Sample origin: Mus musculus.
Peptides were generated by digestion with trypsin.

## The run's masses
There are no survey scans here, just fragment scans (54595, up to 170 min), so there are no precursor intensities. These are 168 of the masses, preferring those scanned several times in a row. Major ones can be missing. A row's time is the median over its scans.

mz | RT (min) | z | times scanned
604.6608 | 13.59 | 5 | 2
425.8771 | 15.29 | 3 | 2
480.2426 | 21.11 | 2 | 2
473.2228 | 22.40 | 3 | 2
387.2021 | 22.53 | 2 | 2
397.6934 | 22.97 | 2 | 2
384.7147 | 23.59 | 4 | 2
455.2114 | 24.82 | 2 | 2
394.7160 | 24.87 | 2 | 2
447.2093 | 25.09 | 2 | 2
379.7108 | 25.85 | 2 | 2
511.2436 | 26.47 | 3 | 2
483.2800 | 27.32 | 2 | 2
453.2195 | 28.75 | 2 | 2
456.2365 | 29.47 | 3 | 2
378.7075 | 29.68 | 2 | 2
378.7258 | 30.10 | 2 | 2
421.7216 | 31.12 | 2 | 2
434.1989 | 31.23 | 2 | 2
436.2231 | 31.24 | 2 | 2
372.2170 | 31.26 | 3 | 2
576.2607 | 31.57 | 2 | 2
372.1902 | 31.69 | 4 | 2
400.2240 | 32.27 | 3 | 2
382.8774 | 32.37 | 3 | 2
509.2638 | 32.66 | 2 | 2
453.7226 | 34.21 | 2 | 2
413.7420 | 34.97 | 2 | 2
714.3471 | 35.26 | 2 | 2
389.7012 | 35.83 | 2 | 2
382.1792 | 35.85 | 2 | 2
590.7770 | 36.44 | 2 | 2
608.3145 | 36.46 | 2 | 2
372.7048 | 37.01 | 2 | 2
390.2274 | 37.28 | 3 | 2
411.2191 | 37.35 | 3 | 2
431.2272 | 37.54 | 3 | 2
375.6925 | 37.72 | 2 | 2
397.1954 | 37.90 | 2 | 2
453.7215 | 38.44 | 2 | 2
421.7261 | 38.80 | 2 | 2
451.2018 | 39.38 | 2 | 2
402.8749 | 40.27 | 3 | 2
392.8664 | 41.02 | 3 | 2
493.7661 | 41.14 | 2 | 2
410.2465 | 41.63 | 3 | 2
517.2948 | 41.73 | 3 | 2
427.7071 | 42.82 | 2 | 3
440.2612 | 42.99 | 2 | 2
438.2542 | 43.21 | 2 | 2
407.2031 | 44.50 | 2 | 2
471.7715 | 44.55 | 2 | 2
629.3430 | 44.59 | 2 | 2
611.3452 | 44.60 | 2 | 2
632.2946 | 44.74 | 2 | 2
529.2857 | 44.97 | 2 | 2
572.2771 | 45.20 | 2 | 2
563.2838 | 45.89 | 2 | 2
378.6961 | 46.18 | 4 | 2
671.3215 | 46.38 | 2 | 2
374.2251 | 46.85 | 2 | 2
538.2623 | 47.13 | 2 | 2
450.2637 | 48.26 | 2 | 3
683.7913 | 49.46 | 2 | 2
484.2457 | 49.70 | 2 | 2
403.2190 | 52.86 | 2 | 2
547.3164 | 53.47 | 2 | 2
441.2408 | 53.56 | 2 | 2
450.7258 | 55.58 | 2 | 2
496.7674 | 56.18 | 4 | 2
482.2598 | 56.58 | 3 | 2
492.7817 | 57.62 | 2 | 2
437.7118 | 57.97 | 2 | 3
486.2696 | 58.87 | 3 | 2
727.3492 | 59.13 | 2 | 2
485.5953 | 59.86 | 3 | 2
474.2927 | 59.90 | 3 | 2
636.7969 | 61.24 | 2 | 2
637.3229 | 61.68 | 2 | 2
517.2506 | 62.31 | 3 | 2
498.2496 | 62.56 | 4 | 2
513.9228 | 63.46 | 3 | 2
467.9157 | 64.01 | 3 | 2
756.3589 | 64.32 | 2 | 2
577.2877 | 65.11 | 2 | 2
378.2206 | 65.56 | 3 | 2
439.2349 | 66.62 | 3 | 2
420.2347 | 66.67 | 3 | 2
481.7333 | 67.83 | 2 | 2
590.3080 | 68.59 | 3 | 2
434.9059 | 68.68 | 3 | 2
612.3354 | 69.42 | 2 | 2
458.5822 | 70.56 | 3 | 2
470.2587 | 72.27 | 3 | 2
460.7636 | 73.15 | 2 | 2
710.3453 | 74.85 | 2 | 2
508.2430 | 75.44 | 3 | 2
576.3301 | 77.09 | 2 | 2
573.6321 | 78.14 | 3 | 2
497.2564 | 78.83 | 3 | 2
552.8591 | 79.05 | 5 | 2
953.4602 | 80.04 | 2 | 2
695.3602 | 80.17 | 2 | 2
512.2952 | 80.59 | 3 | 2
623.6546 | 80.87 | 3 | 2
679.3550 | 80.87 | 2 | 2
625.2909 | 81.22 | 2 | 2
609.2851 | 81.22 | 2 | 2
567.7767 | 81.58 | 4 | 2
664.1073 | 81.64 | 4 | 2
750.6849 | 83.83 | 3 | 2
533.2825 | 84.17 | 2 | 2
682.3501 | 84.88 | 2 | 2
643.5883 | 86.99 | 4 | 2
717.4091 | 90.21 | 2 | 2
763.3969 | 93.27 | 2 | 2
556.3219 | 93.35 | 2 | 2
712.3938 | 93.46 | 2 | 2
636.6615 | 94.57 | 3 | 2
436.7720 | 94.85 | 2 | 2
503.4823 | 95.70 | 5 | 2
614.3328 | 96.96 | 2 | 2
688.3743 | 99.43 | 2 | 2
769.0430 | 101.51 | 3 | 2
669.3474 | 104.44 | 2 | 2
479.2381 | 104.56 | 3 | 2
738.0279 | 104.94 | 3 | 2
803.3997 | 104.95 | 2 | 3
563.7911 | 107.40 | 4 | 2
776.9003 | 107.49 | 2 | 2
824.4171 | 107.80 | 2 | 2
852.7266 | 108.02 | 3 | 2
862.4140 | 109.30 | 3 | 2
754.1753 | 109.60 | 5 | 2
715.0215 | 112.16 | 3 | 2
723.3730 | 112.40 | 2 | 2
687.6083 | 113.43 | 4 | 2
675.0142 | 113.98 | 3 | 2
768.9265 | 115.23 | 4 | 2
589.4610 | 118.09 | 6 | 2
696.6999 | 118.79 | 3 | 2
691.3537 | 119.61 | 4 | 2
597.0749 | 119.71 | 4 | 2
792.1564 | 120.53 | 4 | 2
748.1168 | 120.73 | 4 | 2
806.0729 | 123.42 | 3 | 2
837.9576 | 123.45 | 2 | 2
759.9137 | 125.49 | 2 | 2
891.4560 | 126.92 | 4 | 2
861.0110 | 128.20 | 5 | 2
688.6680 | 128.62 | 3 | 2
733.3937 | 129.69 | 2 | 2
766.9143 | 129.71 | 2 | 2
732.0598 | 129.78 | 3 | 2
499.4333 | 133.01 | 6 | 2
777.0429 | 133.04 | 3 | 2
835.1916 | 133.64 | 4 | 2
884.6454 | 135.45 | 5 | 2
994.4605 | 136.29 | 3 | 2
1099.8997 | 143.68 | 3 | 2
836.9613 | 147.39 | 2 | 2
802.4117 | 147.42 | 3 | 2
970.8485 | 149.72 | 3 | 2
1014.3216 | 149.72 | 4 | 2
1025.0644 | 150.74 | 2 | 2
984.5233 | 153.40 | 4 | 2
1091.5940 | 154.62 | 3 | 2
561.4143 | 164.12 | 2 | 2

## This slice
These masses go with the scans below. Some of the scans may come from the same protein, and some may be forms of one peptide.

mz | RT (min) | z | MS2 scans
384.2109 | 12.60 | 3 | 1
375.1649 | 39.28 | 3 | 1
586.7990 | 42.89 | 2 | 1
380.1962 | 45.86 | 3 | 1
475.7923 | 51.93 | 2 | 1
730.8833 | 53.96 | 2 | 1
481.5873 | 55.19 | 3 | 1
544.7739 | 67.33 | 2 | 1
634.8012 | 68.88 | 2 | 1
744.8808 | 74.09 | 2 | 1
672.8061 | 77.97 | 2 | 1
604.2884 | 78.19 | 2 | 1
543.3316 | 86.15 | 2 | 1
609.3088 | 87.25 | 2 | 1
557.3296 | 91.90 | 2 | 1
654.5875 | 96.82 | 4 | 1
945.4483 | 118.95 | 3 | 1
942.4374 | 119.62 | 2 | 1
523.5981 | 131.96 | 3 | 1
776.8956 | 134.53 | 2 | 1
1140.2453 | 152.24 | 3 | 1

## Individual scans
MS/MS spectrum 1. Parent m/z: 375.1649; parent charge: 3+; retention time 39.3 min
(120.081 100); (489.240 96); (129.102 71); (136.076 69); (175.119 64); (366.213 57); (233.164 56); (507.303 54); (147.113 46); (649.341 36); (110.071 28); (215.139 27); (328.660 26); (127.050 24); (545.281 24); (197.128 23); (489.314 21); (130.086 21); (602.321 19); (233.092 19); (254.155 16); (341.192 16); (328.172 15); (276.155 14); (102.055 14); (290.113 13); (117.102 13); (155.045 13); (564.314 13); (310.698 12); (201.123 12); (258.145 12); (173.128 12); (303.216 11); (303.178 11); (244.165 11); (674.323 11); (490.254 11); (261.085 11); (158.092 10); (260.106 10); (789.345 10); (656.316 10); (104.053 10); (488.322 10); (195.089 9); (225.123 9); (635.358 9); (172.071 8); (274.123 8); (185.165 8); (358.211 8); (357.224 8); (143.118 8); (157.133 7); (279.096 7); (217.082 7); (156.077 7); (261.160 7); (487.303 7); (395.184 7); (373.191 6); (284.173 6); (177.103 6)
First choice: GNYDEGFGHK
Confidence: 0.99
Other possibilities: nothing close
From: LIM domain and actin-binding protein 1 (Lima1, Q9ERG0) (or a close relative)
Peak assignments: imm(E) at 102.055 | imm(H) at 110.071 | imm(F) at 120.081 | y1-18 at 129.102 | y1-17 at 130.086 | imm(Y) at 136.076 | y1 at 147.113 | b2-17 at 155.045 | b2 at 172.071 | y2 at 284.173 | y6-18^2 at 328.660 | y3 at 341.192 | y5 at 545.281 | y6-18 at 656.316 | y6 at 674.323 | y7 at 789.345

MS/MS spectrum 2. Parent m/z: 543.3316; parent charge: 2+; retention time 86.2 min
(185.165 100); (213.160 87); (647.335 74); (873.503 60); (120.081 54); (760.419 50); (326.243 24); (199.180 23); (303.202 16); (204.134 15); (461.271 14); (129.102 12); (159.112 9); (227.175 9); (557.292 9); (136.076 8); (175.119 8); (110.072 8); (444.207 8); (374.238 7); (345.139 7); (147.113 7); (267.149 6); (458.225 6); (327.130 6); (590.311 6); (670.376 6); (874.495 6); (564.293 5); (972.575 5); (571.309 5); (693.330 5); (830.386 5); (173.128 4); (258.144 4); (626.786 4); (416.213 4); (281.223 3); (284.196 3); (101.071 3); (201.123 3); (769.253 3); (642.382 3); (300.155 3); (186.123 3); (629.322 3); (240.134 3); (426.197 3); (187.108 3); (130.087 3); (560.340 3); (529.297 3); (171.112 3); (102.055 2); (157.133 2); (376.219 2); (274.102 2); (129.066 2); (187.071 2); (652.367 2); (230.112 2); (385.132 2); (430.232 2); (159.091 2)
First choice: LVLLGESAVGK
Confidence: 0.99
Other possibilities: nothing close
From: Ras-related protein Rab-5C (Rab5c, P35278) (or a close relative)
Peak assignments: imm(E) at 102.055 | y1-18 at 129.102 | y1-17 at 130.087 | y1 at 147.113 | internal LG at 171.112 | a2 at 185.165 | y2-18 at 186.123 | internal GE at 187.071 | y2-17 at 187.108 | internal LL-28 at 199.180 | y2 at 204.134 | b2 at 213.160 | internal LL at 227.175 | internal SAV-18 at 240.134 | internal SAV at 258.144 | internal GES at 274.102 | internal LLG at 284.196 | internal LGE at 300.155 | y3 at 303.202 | b3 at 326.243 | internal GESA at 345.139 | y4 at 374.238 | y5 at 461.271 | y6 at 590.311 | y7-18 at 629.322 | y7 at 647.335 | y8 at 760.419 | y9 at 873.503 | y10 at 972.575

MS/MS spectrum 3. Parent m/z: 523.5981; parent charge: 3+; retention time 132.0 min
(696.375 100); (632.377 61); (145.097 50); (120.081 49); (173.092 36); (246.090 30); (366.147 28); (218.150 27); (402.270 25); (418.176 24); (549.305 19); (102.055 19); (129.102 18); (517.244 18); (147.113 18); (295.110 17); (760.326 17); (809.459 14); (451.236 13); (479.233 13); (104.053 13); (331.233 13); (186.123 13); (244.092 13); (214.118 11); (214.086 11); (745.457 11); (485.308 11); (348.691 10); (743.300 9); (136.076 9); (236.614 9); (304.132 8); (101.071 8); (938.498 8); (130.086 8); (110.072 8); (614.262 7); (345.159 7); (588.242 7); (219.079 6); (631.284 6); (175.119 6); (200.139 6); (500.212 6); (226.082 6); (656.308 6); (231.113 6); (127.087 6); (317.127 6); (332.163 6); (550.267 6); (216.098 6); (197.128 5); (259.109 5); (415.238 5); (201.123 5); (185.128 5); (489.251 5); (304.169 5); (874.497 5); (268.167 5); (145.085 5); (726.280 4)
First choice: TAMNVNEIFM[Oxidation]AIAK
Confidence: 0.99
Other possibilities: nothing close
From: Ras-related protein Rab-5C (Rab5c, P35278)
Peak assignments: imm(E) at 102.055 | imm(M) at 104.053 | imm(F) at 120.081 | y1-18 at 129.102 | y1-17 at 130.086 | a2 at 145.097 | y1 at 147.113 | b2 at 173.092 | internal AI at 185.128 | internal NV-28 at 186.123 | y2-18 at 200.139 | y2-17 at 201.123 | internal NV at 214.118 | internal NE-28 at 216.098 | y2 at 218.150 | internal M[Oxidation]A at 219.079 | internal NE-18 at 226.082 | internal NE at 244.092 | internal MN at 246.090 | internal FM[Oxidation] at 295.110 | b3 at 304.132 | internal AMN at 317.127 | y3 at 331.233 | internal M[Oxidation]AI at 332.163 | internal MNV at 345.159 | y6^2 at 348.691 | internal FM[Oxidation]A at 366.147 | y4 at 402.270 | b4 at 418.176 | internal IFM[Oxidation]A at 479.233 | y5-64 at 485.308 | a5 at 489.251 | b5-17 at 500.212 | b5 at 517.244 | y5 at 549.305 | b6-17 at 614.262 | b6 at 631.284 | y6-64 at 632.377 | y6 at 696.375 | b7-17 at 743.300 | y7-64 at 745.457 | b7 at 760.326 | y7 at 809.459 | y8-64 at 874.497 | y8 at 938.498

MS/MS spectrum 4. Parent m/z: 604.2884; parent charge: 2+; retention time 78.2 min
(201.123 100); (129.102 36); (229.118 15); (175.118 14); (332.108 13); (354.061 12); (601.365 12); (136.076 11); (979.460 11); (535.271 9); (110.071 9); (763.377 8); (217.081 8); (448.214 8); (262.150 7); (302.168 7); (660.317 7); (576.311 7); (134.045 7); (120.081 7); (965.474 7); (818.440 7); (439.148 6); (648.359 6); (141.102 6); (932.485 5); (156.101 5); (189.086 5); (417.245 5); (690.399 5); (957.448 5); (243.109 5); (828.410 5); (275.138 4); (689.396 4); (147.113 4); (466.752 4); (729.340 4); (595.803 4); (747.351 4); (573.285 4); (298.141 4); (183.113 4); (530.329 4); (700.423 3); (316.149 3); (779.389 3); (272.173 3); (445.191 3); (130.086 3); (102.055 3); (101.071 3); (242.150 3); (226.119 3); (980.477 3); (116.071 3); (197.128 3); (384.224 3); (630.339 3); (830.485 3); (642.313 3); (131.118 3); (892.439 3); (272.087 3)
First choice: DISEDLKSSVD
Confidence: 0.99
Other possibilities: nothing close
From: Transmembrane protein 245 (Tmem245, B1AZA5)
Peak assignments: imm(E) at 102.055 | y1 at 134.045 | a2 at 201.123 | b2 at 229.118 | b3-18 at 298.141 | b3 at 316.149 | internal SED at 332.108 | b4 at 445.191 | y5 at 535.271 | y6-18 at 630.339 | y6 at 648.359 | y7 at 763.377 | y8 at 892.439 | b9-18 at 957.448 | y9 at 979.460

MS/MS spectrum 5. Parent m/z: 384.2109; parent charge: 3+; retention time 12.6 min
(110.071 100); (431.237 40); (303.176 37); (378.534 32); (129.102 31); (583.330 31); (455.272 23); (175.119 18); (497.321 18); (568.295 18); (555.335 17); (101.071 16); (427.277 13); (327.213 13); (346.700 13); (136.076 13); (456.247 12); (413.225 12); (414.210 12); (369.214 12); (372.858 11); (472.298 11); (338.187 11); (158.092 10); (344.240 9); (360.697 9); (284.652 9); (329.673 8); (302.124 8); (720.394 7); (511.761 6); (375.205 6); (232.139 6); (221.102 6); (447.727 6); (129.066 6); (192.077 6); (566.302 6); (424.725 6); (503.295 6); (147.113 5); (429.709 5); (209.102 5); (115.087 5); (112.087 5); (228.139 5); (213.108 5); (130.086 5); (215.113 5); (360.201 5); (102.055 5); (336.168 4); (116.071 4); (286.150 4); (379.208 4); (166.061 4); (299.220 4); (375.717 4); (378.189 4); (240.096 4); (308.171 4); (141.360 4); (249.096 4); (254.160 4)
First choice: RGLQQHQAGR
Confidence: 0.99
Other possibilities: nothing close
From: Mitochondrial inner membrane protein Mpv17 (Mpv17, P19258)
Peak assignments: imm(Q) at 101.071 | imm(H) at 110.071 | imm(R-17) at 112.087 | internal AG at 129.066 | y1-17 at 158.092 | y1 at 175.119 | y2-17 at 215.113 | b4^2 at 228.139 | y2 at 232.139 | y5^2 at 284.652 | y3-17 at 286.150 | a3 at 299.220 | y3 at 303.176 | b3 at 327.213 | b6^2 at 360.697 | prec-17^3 at 378.534 | y4-18 at 413.225 | y4-17 at 414.210 | b7^2 at 424.725 | a4 at 427.277 | y4 at 431.237 | b4 at 455.272 | a5 at 555.335 | b5-17 at 566.302 | y5 at 568.295 | b5 at 583.330 | b6 at 720.394

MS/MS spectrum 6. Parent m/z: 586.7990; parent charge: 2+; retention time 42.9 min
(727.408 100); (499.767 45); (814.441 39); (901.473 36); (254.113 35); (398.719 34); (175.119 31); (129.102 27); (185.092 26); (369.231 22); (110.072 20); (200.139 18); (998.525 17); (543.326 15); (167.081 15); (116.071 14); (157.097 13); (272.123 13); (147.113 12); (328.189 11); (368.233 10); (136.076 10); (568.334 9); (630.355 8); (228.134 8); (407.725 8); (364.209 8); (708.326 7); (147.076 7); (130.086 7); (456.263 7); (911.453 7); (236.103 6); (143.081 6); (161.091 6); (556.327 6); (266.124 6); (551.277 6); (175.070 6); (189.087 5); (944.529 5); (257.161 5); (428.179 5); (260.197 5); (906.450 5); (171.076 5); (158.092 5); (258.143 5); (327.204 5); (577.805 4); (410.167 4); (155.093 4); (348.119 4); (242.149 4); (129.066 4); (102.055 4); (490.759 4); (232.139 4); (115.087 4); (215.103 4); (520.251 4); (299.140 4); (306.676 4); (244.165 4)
First choice: SSPSSPSPTLGR
Confidence: 0.99
Other possibilities: nothing close
From: Transmembrane protein 245 (Tmem245, B1AZA5)
Peak assignments: a2 at 147.076 | internal SP-28 at 157.097 | y1-17 at 158.092 | internal SP-18 at 167.081 | b2 at 175.070 | y1 at 175.119 | internal SP at 185.092 | y2 at 232.139 | b3-18 at 254.113 | b3 at 272.123 | y6-18^2 at 306.676 | y7^2 at 364.209 | y8-18^2 at 398.719 | y8^2 at 407.725 | b5-18 at 428.179 | y10-18^2 at 490.759 | y10^2 at 499.767 | y5 at 543.326 | y6 at 630.355 | y7 at 727.408 | y8 at 814.441 | y9 at 901.473 | y10 at 998.525

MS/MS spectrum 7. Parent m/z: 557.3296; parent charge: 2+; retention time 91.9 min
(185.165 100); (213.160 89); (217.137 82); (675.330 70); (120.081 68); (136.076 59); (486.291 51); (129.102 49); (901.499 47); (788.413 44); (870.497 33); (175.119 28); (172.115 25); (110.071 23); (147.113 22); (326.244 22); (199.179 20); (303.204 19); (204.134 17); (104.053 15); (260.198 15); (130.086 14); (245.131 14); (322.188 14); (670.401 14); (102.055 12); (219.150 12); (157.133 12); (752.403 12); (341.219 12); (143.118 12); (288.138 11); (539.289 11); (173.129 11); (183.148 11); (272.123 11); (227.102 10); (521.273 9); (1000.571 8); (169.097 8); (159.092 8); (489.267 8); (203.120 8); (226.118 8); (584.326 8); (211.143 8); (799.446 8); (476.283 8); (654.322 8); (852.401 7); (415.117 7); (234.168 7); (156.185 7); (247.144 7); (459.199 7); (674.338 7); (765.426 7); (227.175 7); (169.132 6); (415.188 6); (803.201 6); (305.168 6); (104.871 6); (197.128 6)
Against scan 2, this peptide measures about 28.00 Da heavier. The peaks in common include scan 2's b2, b3, y1, y2 and y3. Shifted by that mass: scan 2's y5 to 489.267, y7 to 675.330, y8 to 788.413, y9 to 901.499, y10 to 1000.571.
First choice: LVLLGES[Formyl]AVGK
Confidence: 0.85
Other possibilities: another sequence or form (prob. 0.15)
From: Ras-related protein Rab-5C (Rab5c, P35278) (or a close relative)
Peak assignments: imm(E) at 102.055 | y1-18 at 129.102 | y1-17 at 130.086 | y1 at 147.113 | a2 at 185.165 | y2 at 204.134 | b2 at 213.160 | y3 at 303.204 | b3 at 326.244 | y5 at 489.267 | y7 at 675.330 | y8 at 788.413 | y9 at 901.499 | y10 at 1000.571

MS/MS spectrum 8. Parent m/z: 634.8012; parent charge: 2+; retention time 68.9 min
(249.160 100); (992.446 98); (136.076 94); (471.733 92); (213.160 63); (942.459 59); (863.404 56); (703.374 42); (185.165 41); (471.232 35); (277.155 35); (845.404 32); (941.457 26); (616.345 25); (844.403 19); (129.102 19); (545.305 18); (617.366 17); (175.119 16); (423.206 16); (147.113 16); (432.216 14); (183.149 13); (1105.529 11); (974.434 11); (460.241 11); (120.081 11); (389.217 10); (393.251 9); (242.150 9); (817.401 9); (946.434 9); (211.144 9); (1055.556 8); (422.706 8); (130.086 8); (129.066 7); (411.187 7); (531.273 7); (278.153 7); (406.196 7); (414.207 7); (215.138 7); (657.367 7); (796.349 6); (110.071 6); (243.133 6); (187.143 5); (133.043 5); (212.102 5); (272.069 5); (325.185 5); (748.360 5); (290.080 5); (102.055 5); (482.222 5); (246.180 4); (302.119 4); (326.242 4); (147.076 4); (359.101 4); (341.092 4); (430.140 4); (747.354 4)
First choice: YLEC[Carbamidomethyl]SALT[Formyl]QR
Confidence: 0.90
Other possibilities: nothing close
From: Ras-related C3 botulinum toxin substrate 1 (Rac1, P63001) (or a close relative)
Peak assignments: imm(E) at 102.055 | imm(C(cam)) at 133.043 | imm(Y) at 136.076 | y1 at 175.119 | internal LE-28 at 215.138 | internal LE at 243.133 | a2 at 249.160 | internal EC[Carbamidomethyl]-18 at 272.069 | b2 at 277.155 | internal EC[Carbamidomethyl] at 290.080 | b3 at 406.196 | y3-18 at 414.207 | y3 at 432.216 | y4 at 545.305 | y5 at 616.345 | y6 at 703.374 | y7 at 863.404 | y8-18 at 974.434 | y8 at 992.446 | y9 at 1105.529

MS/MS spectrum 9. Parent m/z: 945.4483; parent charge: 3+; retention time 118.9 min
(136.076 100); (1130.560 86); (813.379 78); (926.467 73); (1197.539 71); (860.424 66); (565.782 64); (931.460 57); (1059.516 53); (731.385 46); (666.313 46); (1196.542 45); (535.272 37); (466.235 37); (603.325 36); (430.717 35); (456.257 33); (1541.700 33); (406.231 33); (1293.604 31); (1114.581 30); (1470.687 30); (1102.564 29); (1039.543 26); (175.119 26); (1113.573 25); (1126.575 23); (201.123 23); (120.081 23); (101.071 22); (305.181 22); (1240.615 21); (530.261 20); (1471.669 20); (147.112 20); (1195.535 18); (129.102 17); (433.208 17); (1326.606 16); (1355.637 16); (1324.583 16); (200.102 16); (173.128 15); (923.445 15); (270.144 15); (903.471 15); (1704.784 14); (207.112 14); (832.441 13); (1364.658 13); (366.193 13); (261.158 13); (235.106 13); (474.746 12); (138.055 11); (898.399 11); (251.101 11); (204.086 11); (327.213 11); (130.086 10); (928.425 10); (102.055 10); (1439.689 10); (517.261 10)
First choice: RAVEFQEAQAYADDNSLLFMETSAK
Confidence: 0.99
Other possibilities: nothing close
From: Ras-related protein Rab-5C (Rab5c, P35278)
Peak assignments: imm(Q) at 101.071 | imm(E) at 102.055 | imm(F) at 120.081 | y1-18 at 129.102 | y1-17 at 130.086 | imm(Y) at 136.076 | y1 at 147.112 | internal AQ at 200.102 | y2-17 at 201.123 | internal AY-28 at 207.112 | internal AY at 235.106 | internal LF at 261.158 | y3 at 305.181 | b3 at 327.213 | b6^2 at 366.193 | y4 at 406.231 | b7^2 at 430.717 | b4 at 456.257 | b8^2 at 466.235 | y5-18 at 517.261 | b9^2 at 530.261 | y5 at 535.272 | b10^2 at 565.782 | b5 at 603.325 | y6 at 666.313 | b6 at 731.385 | y7 at 813.379 | b7 at 860.424 | b16^2 at 898.399 | a8 at 903.471 | y8 at 926.467 | b8 at 931.460 | y9 at 1039.543 | b9 at 1059.516 | a10 at 1102.564 | y10 at 1126.575 | b10 at 1130.560 | y11 at 1240.615 | b11 at 1293.604 | y12 at 1355.637 | b12 at 1364.658 | y13 at 1470.687 | y14 at 1541.700 | y15 at 1704.784

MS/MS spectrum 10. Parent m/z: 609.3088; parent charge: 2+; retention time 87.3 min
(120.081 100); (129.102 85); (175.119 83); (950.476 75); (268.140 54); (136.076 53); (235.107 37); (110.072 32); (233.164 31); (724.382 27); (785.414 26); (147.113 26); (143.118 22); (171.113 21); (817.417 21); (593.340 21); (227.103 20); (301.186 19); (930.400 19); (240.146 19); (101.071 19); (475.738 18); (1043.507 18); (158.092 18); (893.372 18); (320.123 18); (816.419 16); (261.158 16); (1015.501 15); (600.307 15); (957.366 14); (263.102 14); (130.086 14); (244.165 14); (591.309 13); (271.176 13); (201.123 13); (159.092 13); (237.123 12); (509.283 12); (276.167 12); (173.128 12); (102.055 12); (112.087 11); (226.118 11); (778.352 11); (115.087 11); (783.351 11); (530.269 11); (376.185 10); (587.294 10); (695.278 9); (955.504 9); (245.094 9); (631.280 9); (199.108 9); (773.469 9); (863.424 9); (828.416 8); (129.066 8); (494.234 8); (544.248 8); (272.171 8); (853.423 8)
First choice: [Gln->pyro-Glu]-QRPEMGTFLR
Confidence: 0.99
Other possibilities: nothing close
From: Transmembrane protein 245 (Tmem245, B1AZA5)
Peak assignments: imm(Q) at 101.071 | imm(E) at 102.055 | imm(R-17) at 112.087 | imm(F) at 120.081 | y1-17 at 158.092 | y1 at 175.119 | a2 at 240.146 | b2 at 268.140 | y2-17 at 271.176 | y8^2 at 475.738 | b4 at 494.234 | y5 at 593.340 | prec-18^2 at 600.307 | y6 at 724.382 | b7 at 783.351 | y7 at 853.423 | y8 at 950.476 | a9 at 1015.501 | b9 at 1043.507

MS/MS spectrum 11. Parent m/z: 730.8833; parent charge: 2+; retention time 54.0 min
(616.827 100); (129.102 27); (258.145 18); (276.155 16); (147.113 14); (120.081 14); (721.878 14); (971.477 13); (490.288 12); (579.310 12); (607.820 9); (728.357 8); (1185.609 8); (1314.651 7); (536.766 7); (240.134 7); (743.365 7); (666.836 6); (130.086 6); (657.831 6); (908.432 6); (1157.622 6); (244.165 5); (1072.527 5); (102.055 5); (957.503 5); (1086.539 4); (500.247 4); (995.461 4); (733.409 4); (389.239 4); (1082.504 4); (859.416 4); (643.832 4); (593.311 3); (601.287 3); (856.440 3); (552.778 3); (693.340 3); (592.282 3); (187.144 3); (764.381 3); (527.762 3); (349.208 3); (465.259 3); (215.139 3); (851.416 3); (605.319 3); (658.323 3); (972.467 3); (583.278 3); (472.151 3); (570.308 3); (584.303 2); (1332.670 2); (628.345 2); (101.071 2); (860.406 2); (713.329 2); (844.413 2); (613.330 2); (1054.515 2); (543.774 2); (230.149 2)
First choice: LDLRDDKDTIEK
Confidence: 0.99
Other possibilities: nothing close
From: Ras-related C3 botulinum toxin substrate 1 (Rac1, P63001) (or a close relative)
Peak assignments: imm(E) at 102.055 | y1-18 at 129.102 | y1-17 at 130.086 | y1 at 147.113 | internal TI-28 at 187.144 | internal TI at 215.139 | y2-18 at 258.145 | y2 at 276.155 | y3 at 389.239 | y4 at 490.288 | internal DLRD at 500.247 | b9-18^2 at 527.762 | b9^2 at 536.766 | b10-18^2 at 584.303 | b10^2 at 593.311 | y5 at 605.319 | y10-18^2 at 607.820 | b5 at 613.330 | y10^2 at 616.827 | b11^2 at 657.831 | prec-18^2 at 721.878 | b6 at 728.357 | y6 at 733.409 | b8 at 971.477 | b9-18 at 1054.515 | b9 at 1072.527 | a10 at 1157.622 | b10 at 1185.609 | b11 at 1314.651

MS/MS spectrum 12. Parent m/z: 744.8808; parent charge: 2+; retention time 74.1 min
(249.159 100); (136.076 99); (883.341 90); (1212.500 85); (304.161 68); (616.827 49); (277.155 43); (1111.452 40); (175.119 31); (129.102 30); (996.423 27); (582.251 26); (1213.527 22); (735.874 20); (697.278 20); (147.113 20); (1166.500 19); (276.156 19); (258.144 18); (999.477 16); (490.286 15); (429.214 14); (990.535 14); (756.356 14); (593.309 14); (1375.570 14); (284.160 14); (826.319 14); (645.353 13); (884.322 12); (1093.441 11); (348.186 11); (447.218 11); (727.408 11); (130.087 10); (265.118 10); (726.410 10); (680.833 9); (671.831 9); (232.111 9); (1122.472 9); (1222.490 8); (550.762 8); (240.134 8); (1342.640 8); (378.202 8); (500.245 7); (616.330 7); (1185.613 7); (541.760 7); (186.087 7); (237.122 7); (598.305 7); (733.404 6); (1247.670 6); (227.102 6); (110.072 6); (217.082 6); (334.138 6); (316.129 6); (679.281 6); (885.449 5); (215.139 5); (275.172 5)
Compared with scan 11, the neutral mass is about 28.00 Da heavier. Shared peaks include scan 11's y1, y2, y4, y6 and y10^2. Shifted by that mass, divided by the ion's charge: that scan's b6 to 756.356, b8 to 999.477, b9^2 to 550.762, b11 to 1342.640, b11^2 to 671.831.
First choice: [Formyl]-LDLRDDKDTIEK
Confidence: 0.75
Other possibilities: another sequence or form (prob. 0.25)
From: Ras-related C3 botulinum toxin substrate 1 (Rac1, P63001) (or a close relative), if the peptide is right
Peak assignments: y1-18 at 129.102 | y1-17 at 130.087 | y1 at 147.113 | y2-18 at 258.144 | y2 at 276.156 | y4 at 490.286 | b8^2 at 500.245 | b9-18^2 at 541.760 | b9^2 at 550.762 | b10-18^2 at 598.305 | y10^2 at 616.827 | b11^2 at 671.831 | y6 at 733.404 | prec-18^2 at 735.874 | b6 at 756.356 | b8 at 999.477 | b11 at 1342.640

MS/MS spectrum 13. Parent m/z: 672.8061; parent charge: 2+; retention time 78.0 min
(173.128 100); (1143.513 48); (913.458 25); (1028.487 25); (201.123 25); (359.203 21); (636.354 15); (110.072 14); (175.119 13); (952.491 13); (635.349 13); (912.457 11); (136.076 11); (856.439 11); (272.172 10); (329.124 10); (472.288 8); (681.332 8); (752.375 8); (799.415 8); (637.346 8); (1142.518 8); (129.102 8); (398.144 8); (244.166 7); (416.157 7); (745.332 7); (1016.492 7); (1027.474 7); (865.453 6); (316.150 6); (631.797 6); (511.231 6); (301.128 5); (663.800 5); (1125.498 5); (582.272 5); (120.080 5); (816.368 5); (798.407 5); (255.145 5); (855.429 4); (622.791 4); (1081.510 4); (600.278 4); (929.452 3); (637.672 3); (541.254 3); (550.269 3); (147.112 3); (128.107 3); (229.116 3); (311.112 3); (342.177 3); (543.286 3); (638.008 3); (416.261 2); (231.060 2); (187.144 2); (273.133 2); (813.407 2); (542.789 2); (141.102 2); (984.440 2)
First choice: [Formyl]-YHSLAPM[Oxidation]YYR
Confidence: 0.85
Other possibilities: another sequence or form (prob. 0.15)
From: Ras-related protein Rab-5C (Rab5c, P35278) (or a close relative)
Peak assignments: imm(H) at 110.072 | imm(Y) at 136.076 | y1 at 175.119 | a2 at 301.128 | b2-18 at 311.112 | b2 at 329.124 | b3-18 at 398.144 | b3 at 416.157 | b4-18 at 511.231 | b5-18 at 582.272 | b5 at 600.278 | prec-18^2 at 663.800 | y5-64 at 681.332 | y5 at 745.332 | y6-64 at 752.375 | y6 at 816.368 | y7-64 at 865.453 | y7 at 929.452 | y8-64 at 952.491 | y8 at 1016.492

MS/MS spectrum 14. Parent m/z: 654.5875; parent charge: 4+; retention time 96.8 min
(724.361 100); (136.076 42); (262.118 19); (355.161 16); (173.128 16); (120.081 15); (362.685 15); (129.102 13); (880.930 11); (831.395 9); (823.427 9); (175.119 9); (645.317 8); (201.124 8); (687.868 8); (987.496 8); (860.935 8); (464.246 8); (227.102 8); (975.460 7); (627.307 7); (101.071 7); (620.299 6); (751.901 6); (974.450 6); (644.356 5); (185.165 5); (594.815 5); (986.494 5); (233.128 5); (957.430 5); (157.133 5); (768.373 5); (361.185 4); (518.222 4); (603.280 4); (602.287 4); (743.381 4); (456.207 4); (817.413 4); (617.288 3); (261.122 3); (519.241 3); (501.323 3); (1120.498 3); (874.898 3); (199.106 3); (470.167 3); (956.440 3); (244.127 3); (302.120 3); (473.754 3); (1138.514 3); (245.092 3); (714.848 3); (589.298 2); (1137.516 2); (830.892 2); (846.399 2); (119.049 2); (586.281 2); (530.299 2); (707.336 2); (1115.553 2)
First choice: ALKPPC[Carbamidomethyl]DLSMQSVEIAGTTDGIRR
Confidence: 0.90
Other possibilities: nothing close
From: Long-chain-fatty-acid--CoA ligase 1 (Acsl1, P41216)
Peak assignments: imm(Q) at 101.071 | a2 at 157.133 | y1 at 175.119 | y9^2 at 473.754 | y4 at 501.323 | y10^2 at 530.299 | y11^2 at 594.815 | y12^2 at 644.356 | y13^2 at 687.868 | y14-17^2 at 743.381 | y14^2 at 751.901 | y21^3 at 768.373 | y15^2 at 817.413 | y16^2 at 860.935
Further peaks fit a co-eluting peptide: FNVSATPEQYVPYSTTR, 3+, precursor 653.99. Ions: b2 at 262.118 | b3 at 361.185 | y4 at 464.246 | b6 at 620.299 | y5 at 627.307 | y6 at 724.361 | y7 at 823.427 | b8 at 846.399 | b9 at 974.450 | y8 at 986.494 | b10 at 1137.516

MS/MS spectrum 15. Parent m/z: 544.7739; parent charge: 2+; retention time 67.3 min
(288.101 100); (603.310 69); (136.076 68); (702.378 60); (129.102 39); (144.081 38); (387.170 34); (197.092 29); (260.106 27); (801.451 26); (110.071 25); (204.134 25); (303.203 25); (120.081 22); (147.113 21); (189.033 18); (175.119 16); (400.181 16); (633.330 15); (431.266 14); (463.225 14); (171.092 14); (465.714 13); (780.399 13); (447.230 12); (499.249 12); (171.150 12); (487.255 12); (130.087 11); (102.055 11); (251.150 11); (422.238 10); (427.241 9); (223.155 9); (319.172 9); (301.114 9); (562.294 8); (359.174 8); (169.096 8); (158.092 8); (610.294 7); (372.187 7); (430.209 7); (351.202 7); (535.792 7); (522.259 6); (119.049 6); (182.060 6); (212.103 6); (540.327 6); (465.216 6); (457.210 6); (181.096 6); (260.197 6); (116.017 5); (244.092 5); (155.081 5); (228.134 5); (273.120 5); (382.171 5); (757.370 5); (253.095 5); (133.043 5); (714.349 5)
First choice: [Formyl]-C[Carbamidomethyl]VVVGDGAVGK
Confidence: 0.90
Other possibilities: nothing close
From: Ras-related C3 botulinum toxin substrate 1 (Rac1, P63001) (or a close relative)
Peak assignments: y1-18 at 129.102 | y1-17 at 130.087 | imm(C(cam)) at 133.043 | y1 at 147.113 | b1 at 189.033 | y2 at 204.134 | internal GAV at 228.134 | internal DGA at 244.092 | a2 at 260.106 | b2 at 288.101 | internal GDGA at 301.114 | y3 at 303.203 | a3 at 359.174 | b3 at 387.170 | y5 at 431.266 | y7 at 603.310 | y8 at 702.378 | y9 at 801.451

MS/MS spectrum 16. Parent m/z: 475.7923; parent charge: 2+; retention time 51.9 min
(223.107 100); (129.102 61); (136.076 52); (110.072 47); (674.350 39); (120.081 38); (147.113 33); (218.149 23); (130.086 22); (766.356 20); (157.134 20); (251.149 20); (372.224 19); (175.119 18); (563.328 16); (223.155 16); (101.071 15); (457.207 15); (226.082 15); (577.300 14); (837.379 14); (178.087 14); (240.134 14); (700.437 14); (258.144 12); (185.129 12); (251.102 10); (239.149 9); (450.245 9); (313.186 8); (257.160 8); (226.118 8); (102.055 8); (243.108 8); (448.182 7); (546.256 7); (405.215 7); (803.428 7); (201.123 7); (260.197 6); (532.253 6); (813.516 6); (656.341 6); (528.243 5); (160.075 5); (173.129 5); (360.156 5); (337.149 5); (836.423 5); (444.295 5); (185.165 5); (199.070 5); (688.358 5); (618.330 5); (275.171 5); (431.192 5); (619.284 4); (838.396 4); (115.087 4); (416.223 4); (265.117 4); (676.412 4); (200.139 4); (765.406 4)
First choice: HLAQLLQK
Confidence: 0.99
Other possibilities: nothing close
From: GH3 domain-containing protein (Ghdc, Q99J23)
Peak assignments: imm(Q) at 101.071 | imm(H) at 110.072 | y1-18 at 129.102 | y1-17 at 130.086 | y1 at 147.113 | a2 at 223.155 | b2 at 251.149 | y2-18 at 257.160 | y2-17 at 258.144 | y2 at 275.171 | internal LAQ at 313.186 | b4 at 450.245 | b5 at 563.328 | b6 at 676.412 | y6 at 700.437 | y7 at 813.516

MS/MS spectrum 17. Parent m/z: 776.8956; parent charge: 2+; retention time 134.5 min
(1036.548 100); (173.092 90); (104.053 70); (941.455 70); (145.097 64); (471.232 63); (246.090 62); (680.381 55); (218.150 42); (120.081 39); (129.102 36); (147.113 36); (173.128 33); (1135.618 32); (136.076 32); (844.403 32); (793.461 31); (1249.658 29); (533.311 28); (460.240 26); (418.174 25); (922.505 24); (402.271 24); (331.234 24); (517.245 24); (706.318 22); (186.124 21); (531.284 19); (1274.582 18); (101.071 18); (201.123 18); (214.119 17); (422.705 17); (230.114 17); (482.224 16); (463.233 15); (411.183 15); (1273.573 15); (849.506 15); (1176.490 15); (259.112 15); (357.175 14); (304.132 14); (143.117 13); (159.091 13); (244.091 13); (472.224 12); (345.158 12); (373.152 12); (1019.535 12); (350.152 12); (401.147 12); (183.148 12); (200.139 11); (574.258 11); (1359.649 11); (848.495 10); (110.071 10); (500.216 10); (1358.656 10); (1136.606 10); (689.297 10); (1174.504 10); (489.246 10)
Relative to scan 3, this peptide measures about 16.00 Da lighter. The peaks in common include that scan's b2, b3, b4, b5, y1, y2, y3 and y4. Moved by the same mass: that scan's y5 to 533.311, y6 to 680.381, y7 to 793.461, y8 to 922.505.
First choice: TAMNVNEIFMAIAK
Confidence: 0.99
Other possibilities: nothing close
From: Ras-related protein Rab-5C (Rab5c, P35278)
Peak assignments: imm(M) at 104.053 | imm(F) at 120.081 | y1-18 at 129.102 | a2 at 145.097 | y1 at 147.113 | b2 at 173.092 | internal NV-28 at 186.124 | y2-18 at 200.139 | y2-17 at 201.123 | internal NV at 214.119 | y2 at 218.150 | internal NE at 244.091 | internal MN at 246.090 | b3 at 304.132 | y3 at 331.234 | internal MNV at 345.158 | internal FMA at 350.152 | internal NEI at 357.175 | b4-17 at 401.147 | y4 at 402.271 | b4 at 418.174 | a5 at 489.246 | b5-17 at 500.216 | b5 at 517.245 | y5 at 533.311 | y6 at 680.381 | y7 at 793.461 | y8 at 922.505 | y9 at 1036.548 | y10 at 1135.618 | y11 at 1249.658

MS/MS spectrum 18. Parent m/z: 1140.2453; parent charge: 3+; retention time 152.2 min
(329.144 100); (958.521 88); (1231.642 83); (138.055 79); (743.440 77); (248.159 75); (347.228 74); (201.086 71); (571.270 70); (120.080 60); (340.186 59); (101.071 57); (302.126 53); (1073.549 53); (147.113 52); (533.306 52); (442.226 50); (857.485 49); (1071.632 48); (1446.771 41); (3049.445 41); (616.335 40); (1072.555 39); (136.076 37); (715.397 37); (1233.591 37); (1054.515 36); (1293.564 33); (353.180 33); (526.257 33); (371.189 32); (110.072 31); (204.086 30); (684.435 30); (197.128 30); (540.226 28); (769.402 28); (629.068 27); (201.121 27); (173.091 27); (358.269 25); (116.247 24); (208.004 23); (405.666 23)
First choice: AEQLEPLEYLVSAAEAGAMTLC[Carbamidomethyl]ITNPLWVTK
Confidence: 0.90
Other possibilities: nothing close
From: Solute carrier family 25 member 32 (Slc25a32, Q8BMG8)
Peak assignments: imm(Q) at 101.071 | imm(Y) at 136.076 | y1 at 147.113 | a2 at 173.091 | b2 at 201.086 | internal VT at 201.121 | y2 at 248.159 | b3 at 329.144 | internal LEP at 340.186 | y3 at 347.228 | internal EQL-18 at 353.180 | internal EQL at 371.189 | b4 at 442.226 | y4 at 533.306 | b5 at 571.270 | internal PLEYL at 616.335 | internal PLEYLV at 715.397 | y6 at 743.440 | y7 at 857.485 | y29^3 at 1073.549 | y10 at 1231.642

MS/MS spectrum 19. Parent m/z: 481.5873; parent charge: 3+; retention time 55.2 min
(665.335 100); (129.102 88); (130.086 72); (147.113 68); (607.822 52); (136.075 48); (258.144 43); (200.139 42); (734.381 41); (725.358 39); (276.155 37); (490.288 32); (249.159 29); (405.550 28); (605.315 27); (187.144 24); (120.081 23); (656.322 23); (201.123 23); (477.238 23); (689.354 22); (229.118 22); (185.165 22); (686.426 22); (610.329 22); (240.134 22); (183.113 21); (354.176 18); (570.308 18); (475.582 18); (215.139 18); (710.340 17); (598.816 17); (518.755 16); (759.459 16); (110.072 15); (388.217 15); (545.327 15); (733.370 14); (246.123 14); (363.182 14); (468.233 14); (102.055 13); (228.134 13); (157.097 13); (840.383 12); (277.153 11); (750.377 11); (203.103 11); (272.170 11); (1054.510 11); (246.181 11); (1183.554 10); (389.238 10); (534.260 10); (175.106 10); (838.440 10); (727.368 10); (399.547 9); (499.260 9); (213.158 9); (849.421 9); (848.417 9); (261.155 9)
First choice: LDLRD[Dehydrated]DKDTIEK
Confidence: 0.45
Other possibilities: LDLRDD[Dehydrated]KDTIEK (prob. 0.40)
From: Ras-related C3 botulinum toxin substrate 1 (Rac1, P63001) (or a close relative)
Peak assignments under the best match: imm(E) at 102.055 | y1-18 at 129.102 | y1-17 at 130.086 | y1 at 147.113 | internal TI-28 at 187.144 | a2 at 201.123 | internal TI at 215.139 | b2 at 229.118 | y2-18 at 258.144 | y2 at 276.155 | y3 at 389.238 | y10^3 at 405.550 | b8-18^2 at 468.233 | prec-18^3 at 475.582 | b8^2 at 477.238 | y4 at 490.288 | b9-18^2 at 518.755 | y10-18^2 at 598.816 | y5 at 605.315 | y10^2 at 607.822 | y11^2 at 665.335 | b6 at 710.340 | b7 at 838.440 | b9 at 1054.510

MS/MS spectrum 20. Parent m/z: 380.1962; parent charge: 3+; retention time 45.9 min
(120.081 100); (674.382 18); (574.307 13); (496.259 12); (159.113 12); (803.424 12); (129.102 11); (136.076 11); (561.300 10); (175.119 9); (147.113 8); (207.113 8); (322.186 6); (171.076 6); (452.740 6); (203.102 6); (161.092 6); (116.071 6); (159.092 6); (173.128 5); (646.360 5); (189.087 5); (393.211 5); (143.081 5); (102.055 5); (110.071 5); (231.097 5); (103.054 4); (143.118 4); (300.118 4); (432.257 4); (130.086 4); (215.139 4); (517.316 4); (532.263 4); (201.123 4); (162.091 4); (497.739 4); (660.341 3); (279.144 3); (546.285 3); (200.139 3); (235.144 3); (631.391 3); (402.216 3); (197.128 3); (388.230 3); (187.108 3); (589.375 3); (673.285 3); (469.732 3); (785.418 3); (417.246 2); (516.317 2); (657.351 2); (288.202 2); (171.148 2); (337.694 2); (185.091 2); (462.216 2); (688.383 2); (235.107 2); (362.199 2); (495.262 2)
First choice: FSTELEREK
Confidence: 0.99
Other possibilities: nothing close
From: Switch-associated protein 70 (Swap70, Q6A028)
Peak assignments: imm(E) at 102.055 | imm(F) at 120.081 | y1-18 at 129.102 | y1-17 at 130.086 | y1 at 147.113 | internal ST-28 at 161.092 | internal ST-18 at 171.076 | internal ST at 189.087 | internal TE-28 at 203.102 | a2 at 207.113 | internal TE at 231.097 | b2 at 235.107 | y5^2 at 337.694 | y6-18^2 at 393.211 | y6^2 at 402.216 | y3 at 432.257 | y7^2 at 452.740 | y8^2 at 496.259 | y4 at 561.300 | y5-17 at 657.351 | y5 at 674.382 | y6-18 at 785.418 | y6 at 803.424

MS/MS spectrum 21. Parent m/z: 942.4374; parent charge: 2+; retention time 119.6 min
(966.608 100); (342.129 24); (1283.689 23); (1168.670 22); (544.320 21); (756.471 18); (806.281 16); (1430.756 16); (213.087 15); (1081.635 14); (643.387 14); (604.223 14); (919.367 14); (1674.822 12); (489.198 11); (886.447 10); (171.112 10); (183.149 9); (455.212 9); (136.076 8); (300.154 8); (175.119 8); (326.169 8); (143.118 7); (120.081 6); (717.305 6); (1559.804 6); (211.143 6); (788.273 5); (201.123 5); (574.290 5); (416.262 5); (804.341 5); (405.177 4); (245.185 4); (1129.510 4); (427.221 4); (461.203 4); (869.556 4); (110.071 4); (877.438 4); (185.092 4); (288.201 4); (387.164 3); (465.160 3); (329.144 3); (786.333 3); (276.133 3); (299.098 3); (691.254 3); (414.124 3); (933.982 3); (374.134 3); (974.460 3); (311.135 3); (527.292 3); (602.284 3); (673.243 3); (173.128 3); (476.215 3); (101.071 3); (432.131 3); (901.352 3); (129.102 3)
First choice: AVEFQEAQAYADDNSLL
Confidence: 0.55
Other possibilities: another sequence or form (prob. 0.45)
From: Ras-related protein Rab-5C (Rab5c, P35278), if the peptide is right
Peak assignments: imm(Q) at 101.071 | imm(F) at 120.081 | imm(Y) at 136.076 | a2 at 143.118 | b2 at 171.112 | y2 at 245.185 | b3 at 300.154 | b9 at 974.460

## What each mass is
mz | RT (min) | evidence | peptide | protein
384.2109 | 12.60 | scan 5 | RGLQQHQAGR | Mpv17
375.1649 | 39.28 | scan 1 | GNYDEGFGHK | Lima1 (or a close relative)
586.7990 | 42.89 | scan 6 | SSPSSPSPTLGR | Tmem245
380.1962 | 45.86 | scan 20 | FSTELEREK | Swap70
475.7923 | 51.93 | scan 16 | HLAQLLQK | Ghdc
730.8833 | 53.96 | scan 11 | LDLRDDKDTIEK | Rac1 (or a close relative)
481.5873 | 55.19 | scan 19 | LDLRD[Dehydrated]DKDTIEK (site uncertain) | Rac1 (or a close relative)
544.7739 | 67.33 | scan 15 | [Formyl]-C[Carbamidomethyl]VVVGDGAVGK | Rac1 (or a close relative)
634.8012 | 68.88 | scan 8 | YLEC[Carbamidomethyl]SALT[Formyl]QR | Rac1 (or a close relative)
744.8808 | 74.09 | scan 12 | [Formyl]-LDLRDDKDTIEK (uncertain) | Rac1 (or a close relative), if the peptide is right
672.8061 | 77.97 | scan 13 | [Formyl]-YHSLAPM[Oxidation]YYR | Rab5c (or a close relative)
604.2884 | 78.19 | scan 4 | DISEDLKSSVD | Tmem245
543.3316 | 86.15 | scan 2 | LVLLGESAVGK | Rab5c (or a close relative)
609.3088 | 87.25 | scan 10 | [Gln->pyro-Glu]-QRPEMGTFLR | Tmem245
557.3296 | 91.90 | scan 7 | LVLLGES[Formyl]AVGK | Rab5c (or a close relative)
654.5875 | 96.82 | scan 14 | ALKPPC[Carbamidomethyl]DLSMQSVEIAGTTDGIRR | Acsl1
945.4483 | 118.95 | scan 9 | RAVEFQEAQAYADDNSLLFMETSAK | Rab5c
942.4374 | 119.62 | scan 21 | AVEFQEAQAYADDNSLL (uncertain) | Rab5c, if the peptide is right
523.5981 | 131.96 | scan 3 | TAMNVNEIFM[Oxidation]AIAK | Rab5c
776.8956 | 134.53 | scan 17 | TAMNVNEIFMAIAK | Rab5c
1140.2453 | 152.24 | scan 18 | AEQLEPLEYLVSAAEAGAMTLC[Carbamidomethyl]ITNPLWVTK | Slc25a32

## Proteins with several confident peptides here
- Scans 2, 3, 7, 9, 13 and 17: 4 peptides of Ras-related protein Rab-5C (Rab5c, P35278). These scans cover residues 24-34, 83-92 and 142-180 of its 216 residues. 2 of the peptides could also come from a close relative. Scan 21 may belong here too.
- Scans 4, 6 and 10: 3 peptides of Transmembrane protein 245 (Tmem245, B1AZA5). These scans cover residues 323-344 and 866-876 of its 876 residues.
- Scans 8, 11, 15 and 19: 3 peptides of Ras-related C3 botulinum toxin substrate 1 (Rac1, P63001). These scans cover residues 6-16, 117-128 and 154-163 of its 192 residues. Each could also come from a close relative. Scan 12 may belong here too.